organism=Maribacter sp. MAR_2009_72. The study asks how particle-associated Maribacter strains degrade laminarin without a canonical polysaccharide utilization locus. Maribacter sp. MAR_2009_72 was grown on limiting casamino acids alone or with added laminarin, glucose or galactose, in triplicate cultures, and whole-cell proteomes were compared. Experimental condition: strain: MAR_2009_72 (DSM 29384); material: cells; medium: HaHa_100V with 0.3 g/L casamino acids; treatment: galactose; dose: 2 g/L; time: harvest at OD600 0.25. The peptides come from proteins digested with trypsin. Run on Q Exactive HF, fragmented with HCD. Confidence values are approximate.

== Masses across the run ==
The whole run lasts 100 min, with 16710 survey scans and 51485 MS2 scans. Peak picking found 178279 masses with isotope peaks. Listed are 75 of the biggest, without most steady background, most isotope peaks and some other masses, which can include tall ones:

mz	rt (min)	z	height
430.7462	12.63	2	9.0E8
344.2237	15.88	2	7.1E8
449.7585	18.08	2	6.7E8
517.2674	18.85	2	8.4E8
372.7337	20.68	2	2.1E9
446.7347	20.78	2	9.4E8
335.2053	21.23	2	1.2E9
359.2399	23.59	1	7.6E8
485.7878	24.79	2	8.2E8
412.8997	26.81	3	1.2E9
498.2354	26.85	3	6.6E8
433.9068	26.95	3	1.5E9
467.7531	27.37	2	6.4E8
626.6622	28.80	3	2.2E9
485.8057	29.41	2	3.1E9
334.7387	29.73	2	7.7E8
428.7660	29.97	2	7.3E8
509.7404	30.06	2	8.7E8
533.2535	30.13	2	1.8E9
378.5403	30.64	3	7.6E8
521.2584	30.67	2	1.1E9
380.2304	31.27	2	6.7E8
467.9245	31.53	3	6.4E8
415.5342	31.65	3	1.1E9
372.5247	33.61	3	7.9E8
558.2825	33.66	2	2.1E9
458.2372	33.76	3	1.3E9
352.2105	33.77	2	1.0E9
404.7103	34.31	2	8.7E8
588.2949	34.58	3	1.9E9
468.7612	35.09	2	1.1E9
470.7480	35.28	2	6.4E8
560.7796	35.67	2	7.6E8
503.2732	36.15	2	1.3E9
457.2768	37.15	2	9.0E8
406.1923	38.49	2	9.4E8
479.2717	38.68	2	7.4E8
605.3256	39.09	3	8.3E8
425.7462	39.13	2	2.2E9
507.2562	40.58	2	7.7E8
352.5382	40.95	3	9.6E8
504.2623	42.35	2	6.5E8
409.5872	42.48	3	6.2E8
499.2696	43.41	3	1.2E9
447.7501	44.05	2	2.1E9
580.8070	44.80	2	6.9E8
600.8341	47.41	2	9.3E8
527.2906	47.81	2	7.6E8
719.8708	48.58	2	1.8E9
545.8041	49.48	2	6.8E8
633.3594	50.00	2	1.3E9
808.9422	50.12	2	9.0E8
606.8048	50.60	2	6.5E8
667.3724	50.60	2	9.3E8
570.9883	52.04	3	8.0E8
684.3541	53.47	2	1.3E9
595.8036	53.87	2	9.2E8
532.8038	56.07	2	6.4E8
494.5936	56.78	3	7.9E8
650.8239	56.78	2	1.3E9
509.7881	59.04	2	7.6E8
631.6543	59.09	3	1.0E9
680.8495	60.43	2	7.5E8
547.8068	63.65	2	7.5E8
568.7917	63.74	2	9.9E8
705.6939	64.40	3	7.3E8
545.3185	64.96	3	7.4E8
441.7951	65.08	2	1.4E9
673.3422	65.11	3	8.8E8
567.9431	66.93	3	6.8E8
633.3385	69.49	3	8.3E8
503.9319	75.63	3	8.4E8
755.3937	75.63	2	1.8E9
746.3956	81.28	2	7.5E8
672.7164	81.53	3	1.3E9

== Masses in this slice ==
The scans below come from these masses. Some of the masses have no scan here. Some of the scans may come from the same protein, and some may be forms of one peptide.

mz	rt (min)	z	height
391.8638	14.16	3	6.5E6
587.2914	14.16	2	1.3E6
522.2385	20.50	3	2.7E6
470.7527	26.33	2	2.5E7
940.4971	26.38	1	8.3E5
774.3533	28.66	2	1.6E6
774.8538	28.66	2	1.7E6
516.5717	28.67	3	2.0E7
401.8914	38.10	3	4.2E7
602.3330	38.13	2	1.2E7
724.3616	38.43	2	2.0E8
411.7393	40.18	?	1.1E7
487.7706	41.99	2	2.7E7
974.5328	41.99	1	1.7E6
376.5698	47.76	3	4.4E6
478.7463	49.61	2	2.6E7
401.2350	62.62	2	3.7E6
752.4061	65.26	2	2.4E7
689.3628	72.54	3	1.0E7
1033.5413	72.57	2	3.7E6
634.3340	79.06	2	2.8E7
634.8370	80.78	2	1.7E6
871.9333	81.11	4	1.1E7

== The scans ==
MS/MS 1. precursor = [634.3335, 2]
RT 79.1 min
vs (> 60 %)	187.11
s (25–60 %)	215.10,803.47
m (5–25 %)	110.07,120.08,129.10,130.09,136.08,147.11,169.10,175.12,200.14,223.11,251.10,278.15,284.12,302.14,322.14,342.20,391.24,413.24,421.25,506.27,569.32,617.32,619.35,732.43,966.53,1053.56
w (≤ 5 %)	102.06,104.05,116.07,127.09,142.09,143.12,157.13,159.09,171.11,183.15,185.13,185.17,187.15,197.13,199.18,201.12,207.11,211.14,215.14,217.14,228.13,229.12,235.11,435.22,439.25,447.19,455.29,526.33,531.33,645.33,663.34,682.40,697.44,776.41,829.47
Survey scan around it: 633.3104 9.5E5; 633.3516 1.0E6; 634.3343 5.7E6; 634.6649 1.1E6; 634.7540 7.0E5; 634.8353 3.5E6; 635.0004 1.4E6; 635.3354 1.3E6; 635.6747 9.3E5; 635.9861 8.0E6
Potential peptides:
1) DVSYAILDLMK (prob. 99%)
Peak assignments: 104.05 [Imm-M] | 129.10 [y1-18] | 130.09 [y1-17] | 136.08 [Imm-Y] | 147.11 [y1] | 157.13 [int. AI-28] | 185.13 [int. AI] | 187.11 [a2] | 201.12 [int. LD-28] | 207.11 [int. YA-28] | 215.10 [b2] | 223.11 [int. SY-28] | 229.12 [int. LD] | 235.11 [int. YA] | 251.10 [int. SY] | 278.15 [y2] | 284.12 [b3-18] | 302.14 [b3] | 322.14 [int. SYA] | 342.20 [int. ILD] | 391.24 [y3] | 413.24 [int. AILD] | 435.22 [int. SYAI] | 447.19 [b4-18] | 455.29 [int. ILDL] | 506.27 [y4] | 619.35 [y5] | 732.43 [y6] | 803.47 [y7] | 966.53 [y8] | 1053.56 [y9]

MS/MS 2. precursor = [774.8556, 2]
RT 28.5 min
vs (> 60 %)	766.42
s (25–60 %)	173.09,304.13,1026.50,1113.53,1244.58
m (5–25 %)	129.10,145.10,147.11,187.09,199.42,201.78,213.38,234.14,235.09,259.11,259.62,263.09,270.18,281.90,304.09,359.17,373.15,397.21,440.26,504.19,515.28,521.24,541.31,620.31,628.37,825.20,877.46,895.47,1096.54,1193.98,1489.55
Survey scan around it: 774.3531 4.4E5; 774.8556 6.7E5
Potential peptides:
1) TAMMSMEPQTGHVK at M+1 (prob. 99%)
Peak assignments: 129.10 [y1-18] | 145.10 [a2] | 147.11 [y1] | 173.09 [b2] | 235.09 [int. MM-28] | 263.09 [int. MM] | 304.13 [b3] | 440.26 [y4] | 504.19 [b5-18] | 521.24 [int. PQTGH] | 541.31 [y5] | 766.42 [y7] | 877.46 [y8-18] | 895.47 [y8] | 1026.50 [y9] | 1113.53 [y10] | 1244.58 [y11]

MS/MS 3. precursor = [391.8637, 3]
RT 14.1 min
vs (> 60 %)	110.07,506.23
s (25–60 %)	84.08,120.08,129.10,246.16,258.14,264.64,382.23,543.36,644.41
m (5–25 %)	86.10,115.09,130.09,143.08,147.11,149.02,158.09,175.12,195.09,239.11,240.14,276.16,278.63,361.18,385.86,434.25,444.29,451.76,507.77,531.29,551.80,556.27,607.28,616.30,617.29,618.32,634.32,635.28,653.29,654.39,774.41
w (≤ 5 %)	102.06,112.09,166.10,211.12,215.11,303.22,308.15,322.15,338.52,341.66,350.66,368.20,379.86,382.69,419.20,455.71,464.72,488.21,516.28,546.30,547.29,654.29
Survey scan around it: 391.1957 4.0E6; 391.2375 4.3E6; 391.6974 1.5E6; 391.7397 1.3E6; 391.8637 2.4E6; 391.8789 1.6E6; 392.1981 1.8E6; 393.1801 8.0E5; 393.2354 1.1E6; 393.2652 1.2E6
Potential peptides:
1) FRDHSGIDAR (prob. 99%)
Peak assignments: 86.10 [Imm-L/I] | 110.07 [Imm-H] | 112.09 [Imm-R-17] | 120.08 [Imm-F] | 158.09 [y1-17] | 175.12 [y1] | 240.14 [int. SGI-18] | 246.16 [y2] | 258.14 [int. SGI] | 278.63 [b4^2+] | 322.15 [b5^2+] | 341.66 [b6-18^2+] | 350.66 [b6^2+] | 361.18 [y3] | 385.86 [prec-18^3+] | 419.20 [b3] | 455.71 [b8-18^2+] | 464.72 [b8^2+] | 531.29 [y5] | 556.27 [b4] | 618.32 [y6]

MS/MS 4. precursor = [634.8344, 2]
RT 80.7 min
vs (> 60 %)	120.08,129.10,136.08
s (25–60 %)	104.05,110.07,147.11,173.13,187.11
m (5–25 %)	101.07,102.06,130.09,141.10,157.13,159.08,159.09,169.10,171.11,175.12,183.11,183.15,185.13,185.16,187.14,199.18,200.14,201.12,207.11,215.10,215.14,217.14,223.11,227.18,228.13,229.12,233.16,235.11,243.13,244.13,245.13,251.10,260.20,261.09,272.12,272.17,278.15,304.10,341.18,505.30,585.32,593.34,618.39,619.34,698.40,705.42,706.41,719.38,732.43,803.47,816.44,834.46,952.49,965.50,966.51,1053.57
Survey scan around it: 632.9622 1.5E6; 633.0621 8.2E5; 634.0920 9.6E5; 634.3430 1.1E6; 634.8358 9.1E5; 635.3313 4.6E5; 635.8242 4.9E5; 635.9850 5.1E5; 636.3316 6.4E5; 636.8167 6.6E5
Potential peptides:
1) DVSYAILDLMK at M+1 (prob. 99%)
Peak assignments: 104.05 [Imm-M] | 129.10 [y1-18] | 130.09 [y1-17] | 136.08 [Imm-Y] | 147.11 [y1] | 187.11 [a2] | 215.10 [b2] | 278.15 [y2] | 619.34 [y5] | 732.43 [y6] | 803.47 [y7] | 1053.57 [y9]

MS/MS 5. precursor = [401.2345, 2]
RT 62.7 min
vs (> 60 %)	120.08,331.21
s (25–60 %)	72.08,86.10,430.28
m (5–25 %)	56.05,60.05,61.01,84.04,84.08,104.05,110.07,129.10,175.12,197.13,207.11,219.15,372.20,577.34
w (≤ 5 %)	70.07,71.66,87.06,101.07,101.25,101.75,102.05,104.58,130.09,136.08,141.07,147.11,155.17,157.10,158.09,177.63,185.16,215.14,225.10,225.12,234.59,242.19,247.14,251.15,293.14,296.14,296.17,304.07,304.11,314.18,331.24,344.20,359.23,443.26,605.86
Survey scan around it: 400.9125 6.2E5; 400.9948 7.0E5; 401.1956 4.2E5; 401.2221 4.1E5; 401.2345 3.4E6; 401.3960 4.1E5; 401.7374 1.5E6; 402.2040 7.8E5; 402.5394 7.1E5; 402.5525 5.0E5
Potential peptides:
1) [-17.0265]-QLFVGVR (prob. 90%)
Peak assignments: 72.08 [Imm-V] | 84.04 [a1] | 86.10 [Imm-L/I] | 101.07 [Imm-Q] | 120.08 [Imm-F] | 129.10 [int. VG-28] | 157.10 [int. VG] | 158.09 [y1-17] | 175.12 [y1] | 197.13 [a2] | 207.11 [b2-18] | 219.15 [int. FV-28] | 225.12 [b2] | 247.14 [int. FV] | 314.18 [y3-17] | 331.21 [y3] | 344.20 [a3] | 372.20 [b3] | 430.28 [y4] | 577.34 [y5]

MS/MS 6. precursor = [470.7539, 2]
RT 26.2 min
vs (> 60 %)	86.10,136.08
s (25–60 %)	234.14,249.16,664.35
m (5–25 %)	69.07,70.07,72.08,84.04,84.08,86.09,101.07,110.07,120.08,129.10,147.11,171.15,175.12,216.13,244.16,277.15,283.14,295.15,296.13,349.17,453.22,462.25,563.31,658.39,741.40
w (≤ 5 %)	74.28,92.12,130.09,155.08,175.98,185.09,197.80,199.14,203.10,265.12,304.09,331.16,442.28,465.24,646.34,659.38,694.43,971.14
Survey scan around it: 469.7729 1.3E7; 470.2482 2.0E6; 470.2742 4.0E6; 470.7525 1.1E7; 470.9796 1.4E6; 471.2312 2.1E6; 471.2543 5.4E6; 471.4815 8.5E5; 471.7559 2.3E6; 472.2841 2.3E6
Potential peptides:
1) IYTTIDSK (prob. 99%)
Peak assignments: 84.08 [Imm-K-17] | 86.10 [Imm-L/I] | 129.10 [y1-18] | 130.09 [y1-17] | 136.08 [Imm-Y] | 147.11 [y1] | 185.09 [int. TT-18] | 203.10 [int. TT] | 216.13 [y2-18] | 234.14 [y2] | 249.16 [a2] | 265.12 [int. YT] | 277.15 [b2] | 331.16 [y3-18] | 349.17 [y3] | 462.25 [y4] | 563.31 [y5] | 646.34 [y6-18] | 664.35 [y6]

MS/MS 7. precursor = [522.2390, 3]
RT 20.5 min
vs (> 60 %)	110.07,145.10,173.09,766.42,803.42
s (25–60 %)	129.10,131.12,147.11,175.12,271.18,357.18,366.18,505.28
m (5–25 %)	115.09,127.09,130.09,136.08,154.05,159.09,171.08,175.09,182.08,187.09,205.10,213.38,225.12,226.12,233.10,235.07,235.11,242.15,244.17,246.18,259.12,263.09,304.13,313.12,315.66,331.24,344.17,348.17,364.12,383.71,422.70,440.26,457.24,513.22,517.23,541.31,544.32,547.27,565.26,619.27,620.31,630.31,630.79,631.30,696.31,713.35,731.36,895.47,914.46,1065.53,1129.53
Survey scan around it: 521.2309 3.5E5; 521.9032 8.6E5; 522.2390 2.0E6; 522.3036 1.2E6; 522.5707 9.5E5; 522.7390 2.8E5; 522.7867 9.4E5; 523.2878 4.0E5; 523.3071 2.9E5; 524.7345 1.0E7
Potential peptides:
1) TAMMSM[+15.9949]EPQTGHVK at M+1 (prob. 98%)
Peak assignments: 110.07 [Imm-H] | 129.10 [y1-18] | 130.09 [y1-17] | 145.10 [a2] | 147.11 [y1] | 173.09 [b2] | 246.18 [y2] | 304.13 [b3] | 364.12 [int. SM[+15.9949]E] | 383.71 [y7^2+] | 440.26 [y4] | 541.31 [y5] | 565.26 [y10^2+] | 620.31 [int. PQTGHV] | 630.79 [y11^2+] | 631.30 [y11^2+ M+1] | 696.31 [y12^2+] | 766.42 [y7] | 895.47 [y8] | 1065.53 [y10-64] | 1129.53 [y10]

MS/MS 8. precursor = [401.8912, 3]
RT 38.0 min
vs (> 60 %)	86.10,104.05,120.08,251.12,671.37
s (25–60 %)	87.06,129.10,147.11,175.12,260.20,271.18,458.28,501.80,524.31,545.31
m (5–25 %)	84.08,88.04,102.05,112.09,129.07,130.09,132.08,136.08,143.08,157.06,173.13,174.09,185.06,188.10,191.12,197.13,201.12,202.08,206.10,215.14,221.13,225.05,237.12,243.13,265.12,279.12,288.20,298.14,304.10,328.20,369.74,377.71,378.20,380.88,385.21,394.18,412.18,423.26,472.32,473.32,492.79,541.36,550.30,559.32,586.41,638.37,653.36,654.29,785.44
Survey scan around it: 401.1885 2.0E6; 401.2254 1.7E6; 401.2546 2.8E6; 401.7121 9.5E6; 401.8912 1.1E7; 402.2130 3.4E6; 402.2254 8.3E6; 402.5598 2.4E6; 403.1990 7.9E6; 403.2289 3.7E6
Potential peptides:
1) NSSLFNPLRR (prob. 99%)
Peak assignments: 86.10 [Imm-L/I] | 87.06 [a1] | 112.09 [Imm-R-17] | 120.08 [Imm-F] | 174.09 [a2] | 175.12 [y1] | 185.06 [b2-17] | 202.08 [b2] | 271.18 [y4^2+] | 328.20 [y5^2+] | 458.28 [y7^2+] | 492.79 [y8-18^2+] | 501.80 [y8^2+] | 541.36 [y4] | 545.31 [y9^2+] | 638.37 [y5-17] | 785.44 [y6-17]

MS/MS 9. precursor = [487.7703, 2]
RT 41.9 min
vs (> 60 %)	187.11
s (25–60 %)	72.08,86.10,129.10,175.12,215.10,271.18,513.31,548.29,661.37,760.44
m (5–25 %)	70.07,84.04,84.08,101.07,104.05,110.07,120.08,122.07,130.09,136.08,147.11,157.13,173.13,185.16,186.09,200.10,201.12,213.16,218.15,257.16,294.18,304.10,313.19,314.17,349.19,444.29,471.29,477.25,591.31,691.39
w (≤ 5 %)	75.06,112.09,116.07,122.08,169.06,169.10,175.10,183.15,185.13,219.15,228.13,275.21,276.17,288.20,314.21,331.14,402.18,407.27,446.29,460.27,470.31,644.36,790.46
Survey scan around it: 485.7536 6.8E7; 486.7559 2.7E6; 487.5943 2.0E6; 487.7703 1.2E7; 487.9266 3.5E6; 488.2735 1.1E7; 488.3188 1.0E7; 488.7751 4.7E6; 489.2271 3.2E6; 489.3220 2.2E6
Potential peptides:
1) DVVLAQMAK (prob. 99%)
Peak assignments: 72.08 [Imm-V] | 84.04 [Imm-Q-17] | 84.08 [Imm-K-17] | 86.10 [Imm-L/I] | 101.07 [Imm-Q] | 104.05 [Imm-M] | 129.10 [y1-18] | 130.09 [y1-17] | 147.11 [y1] | 157.13 [int. LA-28] | 185.13 [int. LA] | 185.16 [int. VL-28] | 187.11 [a2] | 200.10 [int. AQ] | 201.12 [y2-17] | 213.16 [int. VL] | 215.10 [b2] | 218.15 [y2] | 313.19 [int. LAQ] | 314.17 [b3] | 331.14 [int. AQM] | 349.19 [y3] | 477.25 [y4] | 548.29 [y5] | 661.37 [y6] | 760.44 [y7]

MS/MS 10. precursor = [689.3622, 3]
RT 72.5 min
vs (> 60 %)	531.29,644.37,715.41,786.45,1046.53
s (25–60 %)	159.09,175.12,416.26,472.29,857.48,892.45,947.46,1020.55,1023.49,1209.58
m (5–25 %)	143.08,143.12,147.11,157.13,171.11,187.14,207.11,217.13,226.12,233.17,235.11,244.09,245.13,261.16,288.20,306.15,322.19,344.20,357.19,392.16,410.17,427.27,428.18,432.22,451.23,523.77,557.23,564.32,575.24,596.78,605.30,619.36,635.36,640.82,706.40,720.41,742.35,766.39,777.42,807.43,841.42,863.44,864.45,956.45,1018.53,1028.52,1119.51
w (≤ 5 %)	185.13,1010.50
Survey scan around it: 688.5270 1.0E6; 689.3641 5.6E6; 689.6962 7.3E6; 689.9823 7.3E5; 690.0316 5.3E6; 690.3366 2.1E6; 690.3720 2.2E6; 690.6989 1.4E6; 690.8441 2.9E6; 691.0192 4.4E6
Potential peptides:
1) [-17.0265]-QAGSTFKPFVYAAAIDQLR (prob. 99%)
Peak assignments: 143.08 [int. AA] | 157.13 [int. AI-28] | 175.12 [y1] | 185.13 [int. AI] | 207.11 [int. YA-28] | 217.13 [int. PF-28] | 235.11 [int. YA] | 244.09 [int. DQ] | 245.13 [int. PF] | 288.20 [y2] | 306.15 [int. YAA] | 344.20 [int. PFV] | 410.17 [b5-18] | 416.26 [y3] | 428.18 [b5] | 472.29 [int. KPFV] | 523.77 [b10^2+] | 531.29 [y4] | 557.23 [b6-18] | 575.24 [b6] | 605.30 [b11^2+] | 640.82 [b12^2+] | 644.37 [y5] | 715.41 [y6] | 786.45 [y7] | 857.48 [y8] | 947.46 [b9] | 1018.53 [a10] | 1020.55 [y9] | 1028.52 [b10-18] | 1046.53 [b10] | 1209.58 [b11]

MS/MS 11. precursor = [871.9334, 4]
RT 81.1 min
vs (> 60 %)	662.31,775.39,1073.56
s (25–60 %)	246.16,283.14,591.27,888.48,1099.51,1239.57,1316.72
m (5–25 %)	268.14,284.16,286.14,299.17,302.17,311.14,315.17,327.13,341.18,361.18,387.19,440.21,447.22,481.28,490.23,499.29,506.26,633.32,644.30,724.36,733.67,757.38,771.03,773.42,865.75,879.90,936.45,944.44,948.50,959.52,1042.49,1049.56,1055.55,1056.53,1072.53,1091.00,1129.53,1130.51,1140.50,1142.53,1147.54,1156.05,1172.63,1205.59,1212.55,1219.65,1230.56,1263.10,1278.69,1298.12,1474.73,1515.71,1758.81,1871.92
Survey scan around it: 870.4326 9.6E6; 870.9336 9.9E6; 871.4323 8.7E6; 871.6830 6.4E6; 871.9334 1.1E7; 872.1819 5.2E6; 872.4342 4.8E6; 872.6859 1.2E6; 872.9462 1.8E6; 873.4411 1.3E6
Potential peptides:
1) FYLDDNRTDVKYEDLPDNLVNALVATEDAR (prob. 75%)
2) FYLDDNRTDVKYEDLPDNLVNAVLATEDAR (prob. 15%)
The order of two neighbouring residues is in doubt.
Peak assignments (top candidate): 246.16 [y2] | 283.14 [a2] | 299.17 [int. NAL] | 311.14 [b2] | 327.13 [int. PDN] | 361.18 [y3] | 440.21 [int. LPDN] | 490.23 [y4] | 506.26 [int. DVKY] | 591.27 [y5] | 644.30 [y6-18] | 662.31 [y6] | 944.44 [b15^2+] | 1140.50 [b9] | 1239.57 [b10]

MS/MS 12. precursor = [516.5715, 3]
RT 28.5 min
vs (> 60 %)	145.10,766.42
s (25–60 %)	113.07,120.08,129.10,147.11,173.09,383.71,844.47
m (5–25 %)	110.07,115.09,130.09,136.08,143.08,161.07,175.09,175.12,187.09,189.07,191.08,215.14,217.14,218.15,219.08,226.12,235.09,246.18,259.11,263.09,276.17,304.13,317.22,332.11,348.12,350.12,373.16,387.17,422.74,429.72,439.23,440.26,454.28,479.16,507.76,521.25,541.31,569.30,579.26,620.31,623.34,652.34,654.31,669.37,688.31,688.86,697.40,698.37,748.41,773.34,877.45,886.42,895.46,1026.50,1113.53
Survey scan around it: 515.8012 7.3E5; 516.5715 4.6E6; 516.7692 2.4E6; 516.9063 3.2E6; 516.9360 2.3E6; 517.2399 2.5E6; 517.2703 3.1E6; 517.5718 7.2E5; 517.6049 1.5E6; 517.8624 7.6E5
Potential peptides:
1) TAMMSMEPQTGHVK (prob. 99%)
Peak assignments: 110.07 [Imm-H] | 129.10 [y1-18] | 130.09 [y1-17] | 145.10 [a2] | 147.11 [y1] | 173.09 [b2] | 191.08 [int. MS-28] | 219.08 [int. MS] | 226.12 [int. PQ] | 235.09 [int. MM-28] | 246.18 [y2] | 263.09 [int. MM] | 304.13 [b3] | 332.11 [int. MMS-18] | 348.12 [int. SME] | 350.12 [int. MMS] | 383.71 [y7^2+] | 439.23 [y8-18^2+] | 440.26 [y4] | 479.16 [int. MSME] | 521.25 [int. PQTGH] | 541.31 [y5] | 620.31 [int. PQTGHV] | 652.34 [y6-17] | 669.37 [y6] | 688.31 [y12^2+] | 748.41 [y7-18] | 766.42 [y7] | 877.45 [y8-18] | 895.46 [y8] | 1026.50 [y9] | 1113.53 [y10]

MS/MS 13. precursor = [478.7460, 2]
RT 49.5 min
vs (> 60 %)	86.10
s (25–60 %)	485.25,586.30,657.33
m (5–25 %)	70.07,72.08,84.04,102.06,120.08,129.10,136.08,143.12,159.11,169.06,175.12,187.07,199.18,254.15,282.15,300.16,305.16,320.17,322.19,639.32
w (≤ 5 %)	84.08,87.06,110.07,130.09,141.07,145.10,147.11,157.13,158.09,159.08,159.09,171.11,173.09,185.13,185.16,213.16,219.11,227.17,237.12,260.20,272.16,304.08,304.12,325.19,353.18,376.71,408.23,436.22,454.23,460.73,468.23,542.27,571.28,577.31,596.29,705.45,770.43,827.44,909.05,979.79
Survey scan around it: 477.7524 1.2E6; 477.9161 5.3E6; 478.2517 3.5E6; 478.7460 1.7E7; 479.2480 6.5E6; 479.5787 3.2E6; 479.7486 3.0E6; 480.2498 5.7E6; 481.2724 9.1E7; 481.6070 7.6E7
Potential peptides:
1) EGLATYFR (prob. 99%)
Peak assignments: 84.04 [Imm-E-18] | 86.10 [Imm-L/I] | 102.06 [a1] | 120.08 [Imm-F] | 136.08 [Imm-Y] | 143.12 [int. GL-28] | 145.10 [int. AT-28] | 157.13 [int. LA-28] | 158.09 [y1-17] | 159.08 [a2] | 169.06 [b2-18] | 171.11 [int. GL] | 173.09 [int. AT] | 175.12 [y1] | 185.13 [int. LA] | 187.07 [b2] | 272.16 [a3] | 282.15 [b3-18] | 300.16 [b3] | 305.16 [y2-17] | 320.17 [y5-18^2+] | 322.19 [y2] | 353.18 [b4-18] | 376.71 [y6-18^2+] | 454.23 [b5-18] | 468.23 [y3-17] | 485.25 [y3] | 586.30 [y4] | 639.32 [y5-18] | 657.33 [y5] | 770.43 [y6] | 827.44 [y7]

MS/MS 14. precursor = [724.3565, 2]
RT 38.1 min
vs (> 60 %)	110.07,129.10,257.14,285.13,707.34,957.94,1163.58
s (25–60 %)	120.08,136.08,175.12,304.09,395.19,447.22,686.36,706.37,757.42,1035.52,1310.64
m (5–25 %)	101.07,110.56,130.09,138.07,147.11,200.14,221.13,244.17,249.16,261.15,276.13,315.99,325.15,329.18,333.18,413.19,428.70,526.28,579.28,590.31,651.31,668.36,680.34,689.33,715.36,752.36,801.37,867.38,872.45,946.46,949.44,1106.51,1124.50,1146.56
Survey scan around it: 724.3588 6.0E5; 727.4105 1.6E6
Potential peptides:
1) HFQYDNVIQGAR (prob. 99%)
Peak assignments: 101.07 [Imm-Q] | 110.07 [Imm-H] | 120.08 [Imm-F] | 136.08 [Imm-Y] | 175.12 [y1] | 257.14 [a2] | 276.13 [int. FQ] | 285.13 [b2] | 395.19 [b3-18] | 413.19 [b3] | 715.36 [prec-18^2+] | 757.42 [y7] | 872.45 [y8] | 1035.52 [y9] | 1146.56 [y10-17] | 1163.58 [y10] | 1310.64 [y11]

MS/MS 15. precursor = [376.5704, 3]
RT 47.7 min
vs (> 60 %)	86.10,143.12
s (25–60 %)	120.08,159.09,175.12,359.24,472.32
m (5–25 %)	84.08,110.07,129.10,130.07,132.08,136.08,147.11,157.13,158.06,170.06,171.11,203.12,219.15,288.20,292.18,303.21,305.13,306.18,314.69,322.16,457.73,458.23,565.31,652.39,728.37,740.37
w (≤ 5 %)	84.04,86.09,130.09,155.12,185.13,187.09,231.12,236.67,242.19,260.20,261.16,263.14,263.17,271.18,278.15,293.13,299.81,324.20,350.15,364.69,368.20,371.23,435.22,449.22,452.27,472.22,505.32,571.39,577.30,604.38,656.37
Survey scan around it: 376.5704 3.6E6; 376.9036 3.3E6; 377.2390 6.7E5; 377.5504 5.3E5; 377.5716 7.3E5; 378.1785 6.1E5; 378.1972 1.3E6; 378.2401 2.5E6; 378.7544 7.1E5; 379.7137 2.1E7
Potential peptides:
1) IKEWVLAIR (prob. 99%)
Peak assignments: 84.04 [Imm-E-18] | 84.08 [Imm-K-17] | 86.10 [Imm-L/I] | 159.09 [Imm-W] | 175.12 [y1] | 236.67 [y4^2+] | 242.19 [b2] | 271.18 [y2-17] | 288.20 [y2] | 359.24 [y3] | 371.23 [b3] | 472.32 [y4] | 656.37 [b5]

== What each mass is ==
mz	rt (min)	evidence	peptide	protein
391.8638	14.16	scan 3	FRDHSGIDAR	Penicillin-binding protein 1A (A0A1H4LB51)
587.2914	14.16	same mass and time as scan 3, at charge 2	FRDHSGIDAR	Penicillin-binding protein 1A (A0A1H4LB51)
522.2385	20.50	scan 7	TAMMSM[+15.9949]EPQTGHVK at M+1	Penicillin-binding protein 1A (A0A1H4LB51)
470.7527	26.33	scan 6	IYTTIDSK	Penicillin-binding protein 1A (A0A1H4LB51)
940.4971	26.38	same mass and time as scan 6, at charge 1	IYTTIDSK	Penicillin-binding protein 1A (A0A1H4LB51)
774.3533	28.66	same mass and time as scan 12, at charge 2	TAMMSMEPQTGHVK	Penicillin-binding protein 1A (A0A1H4LB51)
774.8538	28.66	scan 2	TAMMSMEPQTGHVK at M+1	Penicillin-binding protein 1A (A0A1H4LB51)
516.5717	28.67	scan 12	TAMMSMEPQTGHVK	Penicillin-binding protein 1A (A0A1H4LB51)
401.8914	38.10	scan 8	NSSLFNPLRR	Penicillin-binding protein 1A (A0A1H4LB51)
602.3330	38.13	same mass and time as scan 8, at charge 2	NSSLFNPLRR	Penicillin-binding protein 1A (A0A1H4LB51)
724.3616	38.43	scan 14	HFQYDNVIQGAR	Penicillin-binding protein 1A (A0A1H4LB51)
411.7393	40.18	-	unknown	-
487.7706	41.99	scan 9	DVVLAQMAK	Penicillin-binding protein 1A (A0A1H4LB51)
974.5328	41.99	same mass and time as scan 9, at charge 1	DVVLAQMAK	Penicillin-binding protein 1A (A0A1H4LB51)
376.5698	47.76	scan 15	IKEWVLAIR	Penicillin-binding protein 1A (A0A1H4LB51)
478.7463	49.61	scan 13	EGLATYFR	a variant or close relative of Penicillin-binding protein 1A (A0A1H4LB51)
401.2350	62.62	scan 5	[-17.0265]-QLFVGVR	Penicillin-binding protein 1A (A0A1H4LB51)
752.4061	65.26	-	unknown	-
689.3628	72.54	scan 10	[-17.0265]-QAGSTFKPFVYAAAIDQLR	Penicillin-binding protein 1A (A0A1H4LB51)
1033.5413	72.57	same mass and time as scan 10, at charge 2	[-17.0265]-QAGSTFKPFVYAAAIDQLR	Penicillin-binding protein 1A (A0A1H4LB51)
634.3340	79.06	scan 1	DVSYAILDLMK	Penicillin-binding protein 1A (A0A1H4LB51)
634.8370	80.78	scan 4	DVSYAILDLMK at M+1	Penicillin-binding protein 1A (A0A1H4LB51)
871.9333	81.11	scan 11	FYLDDNRTDVKYEDLPDNLVNALVATEDAR (uncertain)	a variant or close relative of Penicillin-binding protein 1A (A0A1H4LB51), if the peptide is right

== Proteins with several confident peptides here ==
- Scans 1, 2, 3, 4, 5, 6, 7, 8, 9, 10, 12, 13, 14 and 15: 11 peptides of Penicillin-binding protein 1A (SAMN05192540_1242, A0A1H4LB51, Maribacter dokdonensis) or of its close relatives. Scan 11 may belong here too.